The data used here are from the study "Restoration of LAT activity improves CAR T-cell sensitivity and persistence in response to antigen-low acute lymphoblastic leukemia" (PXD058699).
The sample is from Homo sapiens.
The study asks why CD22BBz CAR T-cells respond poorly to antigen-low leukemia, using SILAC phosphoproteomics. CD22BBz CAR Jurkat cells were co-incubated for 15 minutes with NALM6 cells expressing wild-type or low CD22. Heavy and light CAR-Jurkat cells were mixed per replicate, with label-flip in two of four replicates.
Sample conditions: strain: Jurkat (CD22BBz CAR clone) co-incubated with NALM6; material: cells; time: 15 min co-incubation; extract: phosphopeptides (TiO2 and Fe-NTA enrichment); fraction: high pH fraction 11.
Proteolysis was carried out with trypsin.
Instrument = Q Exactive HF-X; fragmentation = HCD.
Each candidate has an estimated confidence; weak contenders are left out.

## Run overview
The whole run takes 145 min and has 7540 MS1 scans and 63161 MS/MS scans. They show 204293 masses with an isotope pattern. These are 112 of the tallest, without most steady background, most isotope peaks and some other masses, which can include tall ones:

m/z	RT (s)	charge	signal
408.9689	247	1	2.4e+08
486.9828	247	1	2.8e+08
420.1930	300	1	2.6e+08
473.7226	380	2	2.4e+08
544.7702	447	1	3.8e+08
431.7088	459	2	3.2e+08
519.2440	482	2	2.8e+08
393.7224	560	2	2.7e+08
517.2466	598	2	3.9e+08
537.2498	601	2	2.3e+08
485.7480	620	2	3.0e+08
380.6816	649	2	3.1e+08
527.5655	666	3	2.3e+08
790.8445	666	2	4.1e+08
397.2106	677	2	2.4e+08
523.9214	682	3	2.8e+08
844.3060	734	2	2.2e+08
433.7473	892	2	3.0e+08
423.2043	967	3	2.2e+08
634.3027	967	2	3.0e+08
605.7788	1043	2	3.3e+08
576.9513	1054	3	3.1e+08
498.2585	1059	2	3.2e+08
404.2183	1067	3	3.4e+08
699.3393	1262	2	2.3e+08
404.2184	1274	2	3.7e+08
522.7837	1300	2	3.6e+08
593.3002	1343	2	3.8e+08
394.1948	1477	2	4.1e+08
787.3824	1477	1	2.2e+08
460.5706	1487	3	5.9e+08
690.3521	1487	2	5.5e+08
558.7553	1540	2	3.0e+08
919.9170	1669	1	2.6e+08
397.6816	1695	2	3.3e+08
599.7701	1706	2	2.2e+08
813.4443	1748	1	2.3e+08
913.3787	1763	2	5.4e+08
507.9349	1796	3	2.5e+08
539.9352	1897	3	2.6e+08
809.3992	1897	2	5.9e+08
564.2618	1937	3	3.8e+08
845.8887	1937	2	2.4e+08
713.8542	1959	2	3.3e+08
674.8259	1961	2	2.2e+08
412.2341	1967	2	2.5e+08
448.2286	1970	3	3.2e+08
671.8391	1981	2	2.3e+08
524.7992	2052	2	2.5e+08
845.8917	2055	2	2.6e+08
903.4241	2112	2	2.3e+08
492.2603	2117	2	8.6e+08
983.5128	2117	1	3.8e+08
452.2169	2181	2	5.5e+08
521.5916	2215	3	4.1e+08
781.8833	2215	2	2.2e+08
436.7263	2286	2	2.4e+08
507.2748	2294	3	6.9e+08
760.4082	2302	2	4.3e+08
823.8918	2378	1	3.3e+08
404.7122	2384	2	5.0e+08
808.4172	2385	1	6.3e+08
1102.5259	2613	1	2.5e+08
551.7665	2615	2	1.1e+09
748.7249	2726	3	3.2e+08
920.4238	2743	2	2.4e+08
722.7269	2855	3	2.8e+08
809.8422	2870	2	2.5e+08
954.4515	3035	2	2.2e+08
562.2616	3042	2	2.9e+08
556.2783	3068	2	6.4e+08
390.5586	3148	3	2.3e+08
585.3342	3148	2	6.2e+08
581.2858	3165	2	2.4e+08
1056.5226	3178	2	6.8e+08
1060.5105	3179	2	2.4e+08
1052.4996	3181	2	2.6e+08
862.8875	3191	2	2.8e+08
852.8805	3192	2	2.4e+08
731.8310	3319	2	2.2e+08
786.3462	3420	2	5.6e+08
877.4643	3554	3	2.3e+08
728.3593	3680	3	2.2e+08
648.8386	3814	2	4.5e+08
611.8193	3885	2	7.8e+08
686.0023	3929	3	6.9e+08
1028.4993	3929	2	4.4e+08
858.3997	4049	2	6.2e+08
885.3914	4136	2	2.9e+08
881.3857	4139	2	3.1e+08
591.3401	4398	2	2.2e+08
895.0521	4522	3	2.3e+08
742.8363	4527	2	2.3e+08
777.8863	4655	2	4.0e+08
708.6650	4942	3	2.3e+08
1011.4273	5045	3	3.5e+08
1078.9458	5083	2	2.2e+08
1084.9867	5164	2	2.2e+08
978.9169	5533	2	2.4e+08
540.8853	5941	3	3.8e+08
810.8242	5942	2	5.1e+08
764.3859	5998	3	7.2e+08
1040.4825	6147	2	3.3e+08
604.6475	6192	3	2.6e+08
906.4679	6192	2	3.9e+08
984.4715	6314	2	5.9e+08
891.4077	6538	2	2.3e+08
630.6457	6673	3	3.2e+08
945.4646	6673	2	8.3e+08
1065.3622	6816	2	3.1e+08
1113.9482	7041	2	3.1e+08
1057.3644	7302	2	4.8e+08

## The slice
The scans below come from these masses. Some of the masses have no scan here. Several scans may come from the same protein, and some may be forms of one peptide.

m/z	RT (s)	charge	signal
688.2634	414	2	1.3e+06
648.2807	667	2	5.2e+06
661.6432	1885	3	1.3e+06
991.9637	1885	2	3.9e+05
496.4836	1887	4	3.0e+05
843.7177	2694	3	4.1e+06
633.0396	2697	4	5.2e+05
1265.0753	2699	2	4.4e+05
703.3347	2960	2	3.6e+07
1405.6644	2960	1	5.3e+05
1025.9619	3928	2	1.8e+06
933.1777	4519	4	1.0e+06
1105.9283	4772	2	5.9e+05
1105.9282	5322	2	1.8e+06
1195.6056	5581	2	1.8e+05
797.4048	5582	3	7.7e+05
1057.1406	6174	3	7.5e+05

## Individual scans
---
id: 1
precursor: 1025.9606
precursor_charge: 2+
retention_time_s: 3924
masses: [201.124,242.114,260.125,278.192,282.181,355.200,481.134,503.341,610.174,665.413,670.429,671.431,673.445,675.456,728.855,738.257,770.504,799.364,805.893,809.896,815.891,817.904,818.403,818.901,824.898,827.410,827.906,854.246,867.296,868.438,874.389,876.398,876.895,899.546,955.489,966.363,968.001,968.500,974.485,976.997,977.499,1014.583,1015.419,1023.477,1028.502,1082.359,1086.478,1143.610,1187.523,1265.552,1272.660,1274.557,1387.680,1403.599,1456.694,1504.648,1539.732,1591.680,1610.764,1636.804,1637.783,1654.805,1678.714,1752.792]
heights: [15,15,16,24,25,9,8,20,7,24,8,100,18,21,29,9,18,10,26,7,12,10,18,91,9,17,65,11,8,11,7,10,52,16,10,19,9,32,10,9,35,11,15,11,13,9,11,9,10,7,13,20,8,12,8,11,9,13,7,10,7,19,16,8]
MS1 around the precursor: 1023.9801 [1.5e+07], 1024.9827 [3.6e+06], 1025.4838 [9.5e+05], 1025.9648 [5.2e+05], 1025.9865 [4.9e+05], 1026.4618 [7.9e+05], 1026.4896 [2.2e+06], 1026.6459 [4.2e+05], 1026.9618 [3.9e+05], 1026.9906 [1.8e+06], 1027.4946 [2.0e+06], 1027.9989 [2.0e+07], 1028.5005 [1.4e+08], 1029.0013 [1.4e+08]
Fragment matches: 282.181: y2 | 799.364: y6 | 1086.478: y9 | 1187.523: y10 | 1274.557: y11 | 1403.599: y12 | 1504.648: y13 | 1591.680: y14 | 1678.714: y15 | 260.125: b3 | 242.114: b3-H2O | 355.200: b4-H2O
Sequence: SATLSSTESTASEMQEEMK(+4.03) (99%)

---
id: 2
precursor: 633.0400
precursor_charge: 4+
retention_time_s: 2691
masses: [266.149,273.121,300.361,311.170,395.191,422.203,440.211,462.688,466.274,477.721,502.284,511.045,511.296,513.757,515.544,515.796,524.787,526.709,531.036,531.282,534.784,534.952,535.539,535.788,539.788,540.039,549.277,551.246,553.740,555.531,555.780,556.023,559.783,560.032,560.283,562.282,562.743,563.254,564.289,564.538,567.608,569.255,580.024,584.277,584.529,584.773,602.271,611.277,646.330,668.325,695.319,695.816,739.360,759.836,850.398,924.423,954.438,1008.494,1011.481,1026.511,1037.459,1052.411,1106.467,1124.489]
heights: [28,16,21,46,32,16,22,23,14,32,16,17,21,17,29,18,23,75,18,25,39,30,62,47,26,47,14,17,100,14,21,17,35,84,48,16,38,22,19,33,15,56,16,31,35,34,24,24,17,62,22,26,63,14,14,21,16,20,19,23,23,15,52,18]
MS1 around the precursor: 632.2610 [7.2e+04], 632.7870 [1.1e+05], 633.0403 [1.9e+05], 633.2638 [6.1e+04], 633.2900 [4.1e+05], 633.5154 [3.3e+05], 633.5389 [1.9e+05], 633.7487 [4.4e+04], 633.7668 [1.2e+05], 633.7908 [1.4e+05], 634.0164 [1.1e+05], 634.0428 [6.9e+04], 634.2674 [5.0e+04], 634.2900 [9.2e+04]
Fragment matches: 311.170: y2 | 440.211: y3 | 569.255: y4 | 668.325: y5 | 739.360: y6 | 1011.481: y9 | 462.688: b7 2+ | 1037.459: b8 | 1124.489: b9 | 562.743: b9 2+ | 611.277: b10 2+ | 695.319: b12 2+ | 759.836: b13 2+ | 422.203: y3-H2O | 551.246: y4-H2O | 850.398: y7-NH3 | 1026.511: b9-H3PO4 | 1106.467: b9-H2O | 513.757: b9-H3PO4 2+ | 553.740: b9-H2O 2+ | 562.282: b10-H3PO4 2+ | 602.271: b10-H2O 2+ | 646.330: b12-H3PO4 2+ | 266.149: internal-PPA | 273.121: internal-SGQ | 395.191: internal-PPAE | 695.816: b12 2+ isotope
Sequence: R(+6.02)EQS(+79.97)HAEISPPAESGQAVEEC(+57.02)K(+4.03) (98%)

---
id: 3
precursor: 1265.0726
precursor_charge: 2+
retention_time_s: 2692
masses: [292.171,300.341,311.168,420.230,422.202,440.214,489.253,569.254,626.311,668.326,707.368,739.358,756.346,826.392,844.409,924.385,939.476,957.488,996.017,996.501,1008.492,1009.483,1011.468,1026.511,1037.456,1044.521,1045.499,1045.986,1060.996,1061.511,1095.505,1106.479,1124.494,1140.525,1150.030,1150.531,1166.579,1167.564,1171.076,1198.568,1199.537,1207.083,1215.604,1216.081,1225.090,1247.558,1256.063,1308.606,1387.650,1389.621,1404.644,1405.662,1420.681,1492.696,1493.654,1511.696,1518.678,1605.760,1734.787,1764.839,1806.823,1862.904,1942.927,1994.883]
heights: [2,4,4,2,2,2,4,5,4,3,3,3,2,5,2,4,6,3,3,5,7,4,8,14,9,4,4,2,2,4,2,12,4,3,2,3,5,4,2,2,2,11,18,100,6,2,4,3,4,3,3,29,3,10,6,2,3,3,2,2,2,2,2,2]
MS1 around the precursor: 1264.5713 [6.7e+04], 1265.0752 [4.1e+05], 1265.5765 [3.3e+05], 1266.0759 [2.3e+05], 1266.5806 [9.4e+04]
The same neutral mass as scan 2, in a different charge state and at about the same time. Shared peaks include scan 2's b8, b9, y2, y3, y4, y5, y6 and y9.
Fragment matches: 311.168: y2 | 440.214: y3 | 569.254: y4 | 668.326: y5 | 739.358: y6 | 1011.468: y9 | 1140.525: y10 | 1308.606: y12 | 1405.662: y13 | 1492.696: y14 | 1605.760: y15 | 1734.787: y16 | 1942.927: y18 | 292.171: b2 | 420.230: b3 | 924.385: b7 | 1037.456: b8 | 1124.494: b9 | 1389.621: b12 | 1518.678: b13 | 422.202: y3-H2O | 1387.650: y13-H2O | 489.253: b4-H3PO4 | 626.311: b5-H3PO4 | 826.392: b7-H3PO4 | 939.476: b8-H3PO4 | 1026.511: b9-H3PO4 | 1106.479: b9-H2O | 1420.681: b13-H3PO4 | 1862.904: b18-H3PO4 | 1060.996: b20-H3PO4 2+ | 1216.081: prec-H3PO4 2+ | 1256.063: prec-H2O 2+
Sequence: R(+6.02)EQS(+79.97)HAEISPPAESGQAVEEC(+57.02)K(+4.03) (99%)

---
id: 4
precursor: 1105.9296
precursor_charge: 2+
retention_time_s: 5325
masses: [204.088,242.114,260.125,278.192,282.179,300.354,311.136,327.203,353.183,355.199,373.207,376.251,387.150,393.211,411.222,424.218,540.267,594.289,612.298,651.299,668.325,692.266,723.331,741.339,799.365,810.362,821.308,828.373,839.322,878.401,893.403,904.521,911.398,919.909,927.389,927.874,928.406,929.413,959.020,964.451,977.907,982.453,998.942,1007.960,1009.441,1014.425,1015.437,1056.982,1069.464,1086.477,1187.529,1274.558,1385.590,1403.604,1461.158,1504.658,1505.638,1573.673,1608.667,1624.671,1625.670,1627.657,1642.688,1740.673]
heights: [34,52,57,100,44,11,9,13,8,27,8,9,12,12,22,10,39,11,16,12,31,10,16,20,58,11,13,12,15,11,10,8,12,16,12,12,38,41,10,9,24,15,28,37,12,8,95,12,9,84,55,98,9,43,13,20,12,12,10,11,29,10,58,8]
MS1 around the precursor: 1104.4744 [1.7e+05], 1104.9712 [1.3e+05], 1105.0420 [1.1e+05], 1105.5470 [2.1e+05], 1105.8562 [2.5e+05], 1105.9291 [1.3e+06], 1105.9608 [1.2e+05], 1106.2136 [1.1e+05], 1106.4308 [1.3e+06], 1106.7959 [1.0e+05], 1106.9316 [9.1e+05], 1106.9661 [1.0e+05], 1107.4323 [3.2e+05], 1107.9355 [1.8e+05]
Against scan 1, this peptide measures about 159.94 Da heavier. The peaks in common include scan 1's b3, y2, y6, y9, y10, y11, y12 and y13.
Fragment matches: 282.179: y2 | 411.222: y3 | 540.267: y4 | 668.325: y5 | 799.365: y6 | 928.406: y7 | 1015.437: y8 | 1086.477: y9 | 1187.529: y10 | 1274.558: y11 | 1403.604: y12 | 1504.658: y13 | 260.125: b3 | 373.207: b4 | 393.211: y3-H2O | 651.299: y5-NH3 | 1069.464: y9-NH3 | 1385.590: y12-H2O | 1573.673: y14-H3PO4 | 1740.673: y15-H3PO4 | 927.389: y16-H3PO4 2+ | 977.907: y17-H3PO4 2+ | 242.114: b3-H2O | 355.199: b4-H2O | 839.322: b8-H3PO4 | 387.150: internal-QEE | 929.413: y7 isotope
Sequence: SATLS(+79.97)S(+79.97)TESTASEMQEEMK(+4.03) (95%)

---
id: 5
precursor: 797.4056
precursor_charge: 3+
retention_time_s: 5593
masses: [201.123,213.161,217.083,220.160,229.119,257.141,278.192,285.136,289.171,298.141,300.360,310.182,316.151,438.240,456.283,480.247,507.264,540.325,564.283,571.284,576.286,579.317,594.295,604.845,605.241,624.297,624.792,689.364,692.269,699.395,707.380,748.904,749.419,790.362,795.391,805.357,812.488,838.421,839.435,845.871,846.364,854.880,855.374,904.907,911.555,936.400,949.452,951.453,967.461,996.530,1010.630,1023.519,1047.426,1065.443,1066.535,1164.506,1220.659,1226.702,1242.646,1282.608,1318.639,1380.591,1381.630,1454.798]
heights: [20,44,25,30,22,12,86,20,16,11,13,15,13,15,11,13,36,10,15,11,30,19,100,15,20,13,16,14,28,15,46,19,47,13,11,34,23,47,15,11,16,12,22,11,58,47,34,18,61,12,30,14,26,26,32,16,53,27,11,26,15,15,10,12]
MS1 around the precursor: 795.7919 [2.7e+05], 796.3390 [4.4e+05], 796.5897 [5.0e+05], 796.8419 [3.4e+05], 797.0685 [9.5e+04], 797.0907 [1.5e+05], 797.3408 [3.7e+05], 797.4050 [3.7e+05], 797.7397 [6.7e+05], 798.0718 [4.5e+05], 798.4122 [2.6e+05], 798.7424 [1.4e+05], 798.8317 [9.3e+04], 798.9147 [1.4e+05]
Fragment matches: 310.182: y2 | 438.240: y3 | 605.241: y4 | 692.269: y5 | 805.357: y6 | 936.400: y7 | 1065.443: y8 | 1164.506: y9 | 1380.591: y11 | 213.161: b2 | 812.488: b8 | 911.555: b9 | 456.283: b9 2+ | 1010.630: b10 | 1226.702: b12 | 1454.798: b14 | 507.264: y4-H3PO4 | 594.295: y5-H3PO4 | 707.380: y6-H3PO4 | 838.421: y7-H3PO4 | 967.461: y8-H3PO4 | 1047.426: y8-H2O | 1066.535: y9-H3PO4 | 1282.608: y11-H3PO4 | 540.325: b11-H2O 2+ | 604.845: b12-H2O 2+ | 201.123: internal-LS | 217.083: internal-SE | 220.160: internal-SK(+4.03) | 229.119: internal-EV | 298.141: internal-VSE-H2O | 316.151: internal-VSE | 480.247: internal-PPEGV | 579.317: internal-PPEGVV
Sequence: VLSK(+4.03)PPEGVVSEVEMLSS(+79.97)QER(+6.02) (99%)

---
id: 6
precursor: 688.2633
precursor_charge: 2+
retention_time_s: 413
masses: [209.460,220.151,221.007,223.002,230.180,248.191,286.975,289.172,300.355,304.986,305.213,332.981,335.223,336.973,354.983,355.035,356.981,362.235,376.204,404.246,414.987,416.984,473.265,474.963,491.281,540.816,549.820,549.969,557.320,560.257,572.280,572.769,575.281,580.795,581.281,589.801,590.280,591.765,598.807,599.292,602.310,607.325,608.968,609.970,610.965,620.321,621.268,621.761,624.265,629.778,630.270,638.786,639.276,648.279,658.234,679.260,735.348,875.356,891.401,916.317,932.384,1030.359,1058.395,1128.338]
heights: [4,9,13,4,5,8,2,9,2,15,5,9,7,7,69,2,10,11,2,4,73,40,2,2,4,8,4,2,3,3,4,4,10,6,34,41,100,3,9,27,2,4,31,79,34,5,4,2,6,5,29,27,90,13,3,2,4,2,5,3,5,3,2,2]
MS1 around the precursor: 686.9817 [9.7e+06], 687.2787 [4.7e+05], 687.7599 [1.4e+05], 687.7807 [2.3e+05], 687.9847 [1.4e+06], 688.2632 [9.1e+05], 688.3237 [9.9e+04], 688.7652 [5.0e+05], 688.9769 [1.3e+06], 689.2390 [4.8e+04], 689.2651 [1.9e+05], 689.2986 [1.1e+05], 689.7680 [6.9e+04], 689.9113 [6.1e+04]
Fragment matches: 248.191: y2 | 305.213: y3 | 362.235: y4 | 491.281: y5 | 620.321: y6 | 735.348: y7 | 220.151: b2 | 1128.338: b10 | 230.180: y2-H2O | 473.265: y5-H2O | 602.310: y6-H2O | 891.401: y9-H3PO4 | 1058.395: y10-H3PO4 | 289.172: b3-H3PO4 | 376.204: b4-H3PO4 | 658.234: b6-H3PO4 | 916.317: b8-H3PO4 | 1030.359: b10-H3PO4 | 639.276: prec-H3PO4 2+ | 679.260: prec-H2O 2+
Sequence: R(+6.02)GS(+79.97)SS(+79.97)DEEGGPK(+4.03) (90%); alternatively R(+6.02)GS(+79.97)S(+79.97)SDEEGGPK(+4.03) (5%)
Localization is not certain.

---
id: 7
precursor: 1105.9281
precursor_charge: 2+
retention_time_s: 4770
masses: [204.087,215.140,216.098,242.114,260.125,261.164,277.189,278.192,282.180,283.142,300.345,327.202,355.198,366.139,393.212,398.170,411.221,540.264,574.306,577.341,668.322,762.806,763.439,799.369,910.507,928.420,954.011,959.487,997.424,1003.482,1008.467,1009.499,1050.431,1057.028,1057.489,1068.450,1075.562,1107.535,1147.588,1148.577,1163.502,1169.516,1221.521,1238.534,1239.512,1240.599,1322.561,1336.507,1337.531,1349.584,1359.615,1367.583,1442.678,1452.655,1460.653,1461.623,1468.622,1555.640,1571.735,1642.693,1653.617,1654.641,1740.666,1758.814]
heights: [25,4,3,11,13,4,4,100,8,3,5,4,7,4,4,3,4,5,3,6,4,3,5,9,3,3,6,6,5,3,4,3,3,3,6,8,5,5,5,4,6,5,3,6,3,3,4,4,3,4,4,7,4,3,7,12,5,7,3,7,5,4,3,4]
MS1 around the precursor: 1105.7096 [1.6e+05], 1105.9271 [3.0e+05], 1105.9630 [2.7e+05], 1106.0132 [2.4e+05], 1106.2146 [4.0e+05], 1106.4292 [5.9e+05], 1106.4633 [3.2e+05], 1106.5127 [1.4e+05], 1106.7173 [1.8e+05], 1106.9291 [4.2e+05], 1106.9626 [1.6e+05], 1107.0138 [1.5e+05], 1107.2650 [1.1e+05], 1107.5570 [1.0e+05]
Fragment matches: 282.180: y2 | 411.221: y3 | 540.264: y4 | 668.322: y5 | 799.369: y6 | 928.420: y7 | 260.125: b3 | 393.212: y3-H2O | 997.424: y8-H3PO4 | 1068.450: y9-H3PO4 | 1169.516: y10-H3PO4 | 1336.507: y11-H3PO4 | 1653.617: y14-H3PO4 | 1740.666: y15-H3PO4 | 242.114: b3-H2O | 355.198: b4-H2O
Sequence: SATLSSTES(+79.97)TAS(+79.97)EMQEEMK(+4.03) (45%); alternatively SATLSS(+79.97)TESTAS(+79.97)EMQEEMK(+4.03) (25%); alternatively SATLSST(+79.97)ESTAS(+79.97)EMQEEMK(+4.03) (10%); alternatively SATLS(+79.97)STESTAS(+79.97)EMQEEMK(+4.03) (10%)
Localization is not certain.

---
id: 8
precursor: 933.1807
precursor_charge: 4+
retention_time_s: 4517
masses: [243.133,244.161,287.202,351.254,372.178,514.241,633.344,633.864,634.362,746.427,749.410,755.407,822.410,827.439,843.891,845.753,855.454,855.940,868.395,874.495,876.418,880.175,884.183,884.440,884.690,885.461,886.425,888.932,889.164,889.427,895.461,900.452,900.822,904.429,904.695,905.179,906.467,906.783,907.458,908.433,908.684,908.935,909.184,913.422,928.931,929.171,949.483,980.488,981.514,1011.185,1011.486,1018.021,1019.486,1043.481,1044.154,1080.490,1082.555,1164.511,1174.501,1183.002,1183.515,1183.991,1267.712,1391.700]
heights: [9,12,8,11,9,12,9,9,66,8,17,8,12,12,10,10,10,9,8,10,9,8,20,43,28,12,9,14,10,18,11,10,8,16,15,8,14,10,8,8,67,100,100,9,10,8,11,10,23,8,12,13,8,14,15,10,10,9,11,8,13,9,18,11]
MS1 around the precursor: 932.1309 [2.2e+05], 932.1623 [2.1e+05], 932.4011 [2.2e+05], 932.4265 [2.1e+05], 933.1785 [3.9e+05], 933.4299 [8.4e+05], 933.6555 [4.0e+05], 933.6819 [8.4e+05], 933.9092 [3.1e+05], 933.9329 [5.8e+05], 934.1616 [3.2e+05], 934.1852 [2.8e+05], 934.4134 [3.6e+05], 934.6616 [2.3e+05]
Fragment matches: 351.254: y3 | 981.514: y8 | 1267.712: y11 | 634.362: y11 2+ | 749.410: y13 2+ | 855.454: y15 2+ | 949.483: y17 2+ | 1018.021: y18 2+ | 1082.555: y19 2+ | 243.133: b2 | 372.178: b3 | 904.429: b8-H3PO4 | 1183.002: b22-H3PO4 2+ | 908.684: prec-H3PO4 4+ | 928.931: prec-NH3 4+ | 287.202: internal-PGK(+4.03) | 908.935: prec-H3PO4 4+ isotope | 909.184: prec-H3PO4 4+ 2nd isotope
Sequence: LEEK(+4.03)SEDS(+79.97)IAGS(+79.97)GVEHSTPDTEPGK(+4.03)EESWVSIK(+4.03) (40%); alternatively LEEK(+4.03)S(+79.97)EDSIAGS(+79.97)GVEHSTPDTEPGK(+4.03)EESWVSIK(+4.03) (35%); alternatively LEEK(+4.03)S(+79.97)EDS(+79.97)IAGSGVEHSTPDTEPGK(+4.03)EESWVSIK(+4.03) (10%)
Localization is not certain.

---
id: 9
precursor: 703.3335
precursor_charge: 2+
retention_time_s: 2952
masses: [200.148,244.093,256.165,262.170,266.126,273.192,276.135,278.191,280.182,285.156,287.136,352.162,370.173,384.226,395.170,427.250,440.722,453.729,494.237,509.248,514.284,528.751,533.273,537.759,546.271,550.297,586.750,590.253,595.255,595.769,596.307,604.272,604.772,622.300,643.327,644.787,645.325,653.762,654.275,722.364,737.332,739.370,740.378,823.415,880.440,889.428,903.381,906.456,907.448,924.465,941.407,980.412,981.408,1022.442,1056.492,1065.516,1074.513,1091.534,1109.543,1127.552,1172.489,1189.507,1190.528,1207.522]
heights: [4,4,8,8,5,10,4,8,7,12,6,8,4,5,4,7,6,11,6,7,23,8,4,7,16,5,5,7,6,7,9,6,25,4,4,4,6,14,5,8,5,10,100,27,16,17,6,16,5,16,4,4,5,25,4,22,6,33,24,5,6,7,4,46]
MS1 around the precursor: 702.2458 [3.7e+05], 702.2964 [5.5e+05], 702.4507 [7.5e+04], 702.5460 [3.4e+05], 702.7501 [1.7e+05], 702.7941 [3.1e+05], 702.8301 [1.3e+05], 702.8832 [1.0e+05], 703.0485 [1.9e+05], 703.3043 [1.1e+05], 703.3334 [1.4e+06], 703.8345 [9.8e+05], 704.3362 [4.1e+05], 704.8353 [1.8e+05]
Fragment matches: 280.182: y2 | 427.250: y3 | 514.284: y4 | 643.327: y5 | 740.378: y6 | 1022.442: y8 | 1207.522: y10 | 256.165: b3 | 384.226: b4 | 262.170: y2-H2O | 722.364: y6-H2O | 823.415: y7-H3PO4 | 903.381: y7-H2O | 924.465: y8-H3PO4 | 1109.543: y10-H3PO4 | 1189.507: y10-H2O | 595.255: y10-H2O 2+ | 285.156: internal-VGQ | 287.136: internal-GQT
Sequence: VVGQTT(+79.97)PESFEK(+4.03) (95%)

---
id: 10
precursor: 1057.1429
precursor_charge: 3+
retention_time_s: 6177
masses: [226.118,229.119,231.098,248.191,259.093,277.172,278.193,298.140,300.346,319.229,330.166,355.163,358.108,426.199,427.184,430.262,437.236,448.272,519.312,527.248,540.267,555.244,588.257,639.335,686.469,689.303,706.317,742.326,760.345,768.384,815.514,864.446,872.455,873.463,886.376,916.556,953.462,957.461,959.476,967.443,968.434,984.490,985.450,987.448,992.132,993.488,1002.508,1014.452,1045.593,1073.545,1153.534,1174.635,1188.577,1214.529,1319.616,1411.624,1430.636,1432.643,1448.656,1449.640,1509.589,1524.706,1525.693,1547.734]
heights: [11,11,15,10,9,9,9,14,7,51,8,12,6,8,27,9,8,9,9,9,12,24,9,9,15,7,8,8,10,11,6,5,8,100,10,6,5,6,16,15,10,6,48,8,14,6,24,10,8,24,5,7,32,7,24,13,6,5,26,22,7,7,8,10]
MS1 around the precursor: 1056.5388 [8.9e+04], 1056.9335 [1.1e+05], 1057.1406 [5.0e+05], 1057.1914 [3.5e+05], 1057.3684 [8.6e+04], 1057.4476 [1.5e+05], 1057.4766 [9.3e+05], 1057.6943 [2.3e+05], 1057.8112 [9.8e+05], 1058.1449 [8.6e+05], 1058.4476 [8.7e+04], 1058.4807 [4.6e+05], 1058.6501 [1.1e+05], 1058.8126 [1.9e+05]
Fragment matches: 319.229: y3 | 448.272: y4 | 519.312: y5 | 873.463: y8 | 437.236: y8 2+ | 1002.508: y9 | 1073.545: y10 | 1188.577: y11 | 1319.616: y12 | 1448.656: y13 | 1547.734: y14 | 231.098: b2 | 330.166: b3 | 588.257: b5 | 689.303: b6 | 760.345: b7 | 1509.589: b14 | 430.262: y4-H2O | 984.490: y9-H2O | 1430.636: y13-H2O | 1525.693: y28-H2O 2+ | 742.326: b7-H2O | 886.376: b9-H3PO4 | 985.450: b10-H3PO4 | 1153.534: b12-H3PO4 | 1411.624: b14-H3PO4 | 1524.706: b15-H3PO4 | 226.118: internal-PQ | 229.119: internal-EV | 259.093: internal-EE | 298.140: internal-PAE | 355.163: internal-EPQ | 426.199: internal-AEPQ | 427.184: internal-PAEE | 540.267: internal-PAEEL | 555.244: internal-PQEAE | 639.335: internal-PAEELV
Sequence: TEVEETAGS(+79.97)VPAEELVEMDAEPQEAEPAK(+4.03) (98%)

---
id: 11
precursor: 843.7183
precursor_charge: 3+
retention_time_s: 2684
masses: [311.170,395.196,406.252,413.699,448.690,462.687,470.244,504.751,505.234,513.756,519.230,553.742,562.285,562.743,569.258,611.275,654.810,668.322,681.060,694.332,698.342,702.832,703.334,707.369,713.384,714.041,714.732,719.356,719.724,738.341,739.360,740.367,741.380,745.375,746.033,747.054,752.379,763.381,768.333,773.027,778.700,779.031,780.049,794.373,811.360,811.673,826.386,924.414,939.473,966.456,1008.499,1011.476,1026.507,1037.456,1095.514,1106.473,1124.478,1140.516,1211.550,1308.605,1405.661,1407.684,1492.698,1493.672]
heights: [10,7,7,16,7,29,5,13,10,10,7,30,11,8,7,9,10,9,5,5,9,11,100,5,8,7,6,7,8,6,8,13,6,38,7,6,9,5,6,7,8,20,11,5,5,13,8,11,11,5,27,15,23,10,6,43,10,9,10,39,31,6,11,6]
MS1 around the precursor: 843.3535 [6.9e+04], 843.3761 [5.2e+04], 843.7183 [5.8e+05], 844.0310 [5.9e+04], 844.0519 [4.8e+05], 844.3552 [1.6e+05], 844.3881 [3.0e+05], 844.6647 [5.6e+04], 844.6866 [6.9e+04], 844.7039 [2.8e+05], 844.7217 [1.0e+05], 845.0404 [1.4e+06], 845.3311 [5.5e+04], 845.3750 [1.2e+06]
The same neutral mass as scan 2, at another charge and at about the same time. The peaks in common include that scan's b9, b9 2+, b10 2+, y2, y4, y5, y6 and y9.
Fragment matches: 311.170: y2 | 569.258: y4 | 668.322: y5 | 739.360: y6 | 1011.476: y9 | 1140.516: y10 | 1211.550: y11 | 1308.605: y12 | 654.810: y12 2+ | 1405.661: y13 | 703.334: y13 2+ | 1492.698: y14 | 462.687: b7 2+ | 1037.456: b8 | 519.230: b8 2+ | 1124.478: b9 | 562.743: b9 2+ | 611.275: b10 2+ | 694.332: y13-H2O 2+ | 738.341: y14-NH3 2+ | 794.373: y15-H2O 2+ | 826.386: b7-H3PO4 | 413.699: b7-H3PO4 2+ | 939.473: b8-H3PO4 | 470.244: b8-H3PO4 2+ | 1026.507: b9-H3PO4 | 1106.473: b9-H2O | 513.756: b9-H3PO4 2+ | 553.742: b9-H2O 2+ | 562.285: b10-H3PO4 2+ | 395.196: internal-PPAE
Sequence: R(+6.02)EQS(+79.97)HAEISPPAESGQAVEEC(+57.02)K(+4.03) (99%)

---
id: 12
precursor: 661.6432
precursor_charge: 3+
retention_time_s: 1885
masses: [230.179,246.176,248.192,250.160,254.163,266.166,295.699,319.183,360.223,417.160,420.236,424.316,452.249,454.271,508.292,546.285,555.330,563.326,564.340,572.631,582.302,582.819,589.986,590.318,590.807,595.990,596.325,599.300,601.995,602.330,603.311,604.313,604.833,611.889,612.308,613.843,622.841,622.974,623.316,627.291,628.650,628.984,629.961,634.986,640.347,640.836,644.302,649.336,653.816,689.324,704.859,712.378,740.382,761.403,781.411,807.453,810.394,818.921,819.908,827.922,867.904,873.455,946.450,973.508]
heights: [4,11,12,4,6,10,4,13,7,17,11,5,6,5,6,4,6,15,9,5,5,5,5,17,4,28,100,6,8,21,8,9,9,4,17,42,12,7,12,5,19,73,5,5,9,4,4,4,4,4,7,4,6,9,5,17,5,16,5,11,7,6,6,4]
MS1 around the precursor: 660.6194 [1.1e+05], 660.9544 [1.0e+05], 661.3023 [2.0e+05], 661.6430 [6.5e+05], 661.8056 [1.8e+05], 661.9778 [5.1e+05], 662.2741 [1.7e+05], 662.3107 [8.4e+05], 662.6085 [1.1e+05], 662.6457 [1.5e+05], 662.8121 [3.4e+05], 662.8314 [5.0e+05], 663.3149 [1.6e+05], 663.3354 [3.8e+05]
Fragment matches: 266.166: y2 | 508.292: y4 | 623.316: y5 | 424.316: b3 | 599.300: y10-H3PO4 2+ | 295.699: b5-H3PO4 2+ | 360.223: b6-H3PO4 2+ | 689.324: b11-H3PO4 2+ | 810.394: b13-H3PO4 2+ | 867.904: b14-H3PO4 2+ | 628.984: prec-H3PO4 3+
Sequence: VR(+6.02)R(+6.02)PS(+79.97)ES(+79.97)DK(+4.03)EDELDK(+4.03) (95%)

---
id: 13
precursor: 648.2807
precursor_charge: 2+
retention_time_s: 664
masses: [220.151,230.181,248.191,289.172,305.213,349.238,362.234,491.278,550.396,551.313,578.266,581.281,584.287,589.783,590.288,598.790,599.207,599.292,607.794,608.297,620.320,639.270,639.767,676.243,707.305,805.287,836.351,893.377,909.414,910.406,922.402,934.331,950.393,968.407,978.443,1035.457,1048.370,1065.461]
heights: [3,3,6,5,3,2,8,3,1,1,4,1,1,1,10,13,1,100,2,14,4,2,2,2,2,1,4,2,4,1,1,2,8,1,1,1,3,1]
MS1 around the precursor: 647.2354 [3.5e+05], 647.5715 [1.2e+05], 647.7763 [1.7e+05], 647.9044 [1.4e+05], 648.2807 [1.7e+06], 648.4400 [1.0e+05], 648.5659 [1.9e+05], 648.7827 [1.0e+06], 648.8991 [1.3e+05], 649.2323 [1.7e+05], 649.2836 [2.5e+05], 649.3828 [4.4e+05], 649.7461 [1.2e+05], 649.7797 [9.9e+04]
Compared with scan 6, the neutral mass is about 79.97 Da lighter. Shared peaks include scan 6's b2, y2, y3, y4, y5 and y6. Moved by the same mass: that scan's b10 to 1048.370.
Fragment matches: 248.191: y2 | 305.213: y3 | 362.234: y4 | 491.278: y5 | 620.320: y6 | 909.414: y9 | 220.151: b2 | 676.243: b6 | 805.287: b7 | 934.331: b8 | 1048.370: b10 | 230.181: y2-H2O | 978.443: y10-H3PO4 | 1035.457: y11-H3PO4 | 289.172: b3-H3PO4 | 578.266: b6-H3PO4 | 707.305: b7-H3PO4 | 836.351: b8-H3PO4 | 893.377: b9-H3PO4 | 950.393: b10-H3PO4 | 599.292: prec-H3PO4 2+ | 639.270: prec-H2O 2+ | 639.767: prec-NH3 2+
Sequence: R(+6.02)GS(+79.97)SSDEEGGPK(+4.03) (95%)

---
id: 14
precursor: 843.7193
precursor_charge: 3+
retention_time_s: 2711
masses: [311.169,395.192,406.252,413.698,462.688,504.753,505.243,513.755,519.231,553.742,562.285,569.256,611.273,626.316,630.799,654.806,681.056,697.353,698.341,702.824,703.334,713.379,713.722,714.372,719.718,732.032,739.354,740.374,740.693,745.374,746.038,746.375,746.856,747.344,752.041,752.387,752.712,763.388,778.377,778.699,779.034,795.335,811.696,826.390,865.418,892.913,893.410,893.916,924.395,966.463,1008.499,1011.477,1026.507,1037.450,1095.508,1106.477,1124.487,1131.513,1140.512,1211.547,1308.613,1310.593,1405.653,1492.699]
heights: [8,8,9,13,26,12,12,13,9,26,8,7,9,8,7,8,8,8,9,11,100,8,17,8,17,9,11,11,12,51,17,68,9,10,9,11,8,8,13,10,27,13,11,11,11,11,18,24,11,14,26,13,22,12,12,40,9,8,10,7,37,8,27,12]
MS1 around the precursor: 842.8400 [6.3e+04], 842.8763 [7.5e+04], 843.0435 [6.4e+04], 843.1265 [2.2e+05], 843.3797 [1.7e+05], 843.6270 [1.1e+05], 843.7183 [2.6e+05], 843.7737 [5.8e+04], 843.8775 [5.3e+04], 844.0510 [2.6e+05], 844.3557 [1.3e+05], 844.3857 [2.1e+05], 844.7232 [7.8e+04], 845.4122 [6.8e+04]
The same precursor as scan 11 and at about the same time. Recurring here: that scan's y9, y10, y11, y12, y12 2+, y13, y13 2+ and y14.
Fragment matches: 311.169: y2 | 569.256: y4 | 739.354: y6 | 1011.477: y9 | 1140.512: y10 | 1211.547: y11 | 1308.613: y12 | 654.806: y12 2+ | 1405.653: y13 | 703.334: y13 2+ | 1492.699: y14 | 746.856: y14 2+ | 795.335: b6 | 462.688: b7 2+ | 1037.450: b8 | 519.231: b8 2+ | 1124.487: b9 | 611.273: b10 2+ | 626.316: b5-H3PO4 | 697.353: b6-H3PO4 | 826.390: b7-H3PO4 | 413.698: b7-H3PO4 2+ | 1026.507: b9-H3PO4 | 1106.477: b9-H2O | 513.755: b9-H3PO4 2+ | 553.742: b9-H2O 2+ | 562.285: b10-H3PO4 2+ | 395.192: internal-PPAE
Sequence: R(+6.02)EQS(+79.97)HAEISPPAESGQAVEEC(+57.02)K(+4.03) (99%)

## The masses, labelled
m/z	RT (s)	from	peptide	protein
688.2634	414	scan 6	R(+6.02)GS(+79.97)SS(+79.97)DEEGGPK(+4.03) (site uncertain)	AKAP12
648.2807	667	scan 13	R(+6.02)GS(+79.97)SSDEEGGPK(+4.03)	AKAP12
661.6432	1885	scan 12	VR(+6.02)R(+6.02)PS(+79.97)ES(+79.97)DK(+4.03)EDELDK(+4.03)	AKAP12
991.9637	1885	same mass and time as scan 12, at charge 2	VR(+6.02)R(+6.02)PS(+79.97)ES(+79.97)DK(+4.03)EDELDK(+4.03)	AKAP12
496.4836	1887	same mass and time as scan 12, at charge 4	VR(+6.02)R(+6.02)PS(+79.97)ES(+79.97)DK(+4.03)EDELDK(+4.03)	AKAP12
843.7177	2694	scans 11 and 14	R(+6.02)EQS(+79.97)HAEISPPAESGQAVEEC(+57.02)K(+4.03)	AKAP12
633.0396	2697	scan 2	R(+6.02)EQS(+79.97)HAEISPPAESGQAVEEC(+57.02)K(+4.03)	AKAP12
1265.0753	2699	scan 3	R(+6.02)EQS(+79.97)HAEISPPAESGQAVEEC(+57.02)K(+4.03)	AKAP12
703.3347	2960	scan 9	VVGQTT(+79.97)PESFEK(+4.03)	AKAP12
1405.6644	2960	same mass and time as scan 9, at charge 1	VVGQTT(+79.97)PESFEK(+4.03)	AKAP12
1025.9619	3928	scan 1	SATLSSTESTASEMQEEMK(+4.03)	AKAP12
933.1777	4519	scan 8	LEEK(+4.03)SEDS(+79.97)IAGS(+79.97)GVEHSTPDTEPGK(+4.03)EESWVSIK(+4.03) (site uncertain)	AKAP12
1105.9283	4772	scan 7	SATLSSTES(+79.97)TAS(+79.97)EMQEEMK(+4.03) (site uncertain)	AKAP12
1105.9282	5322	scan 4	SATLS(+79.97)S(+79.97)TESTASEMQEEMK(+4.03)	AKAP12
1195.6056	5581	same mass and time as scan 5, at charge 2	VLSK(+4.03)PPEGVVSEVEMLSS(+79.97)QER(+6.02)	AKAP12
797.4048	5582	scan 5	VLSK(+4.03)PPEGVVSEVEMLSS(+79.97)QER(+6.02)	AKAP12
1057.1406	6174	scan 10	TEVEETAGS(+79.97)VPAEELVEMDAEPQEAEPAK(+4.03)	AKAP12

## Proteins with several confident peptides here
- Scans 1, 2, 3, 4, 5, 6, 7, 8, 9, 10, 11, 12, 13 and 14: 8 peptides of A-kinase anchor protein 12 (AKAP12, Q02952). These scans cover residues 245-266, 433-461, 488-508, 623-637, 640-658, 694-705, 776-808 and 1111-1122 of its 1782 residues.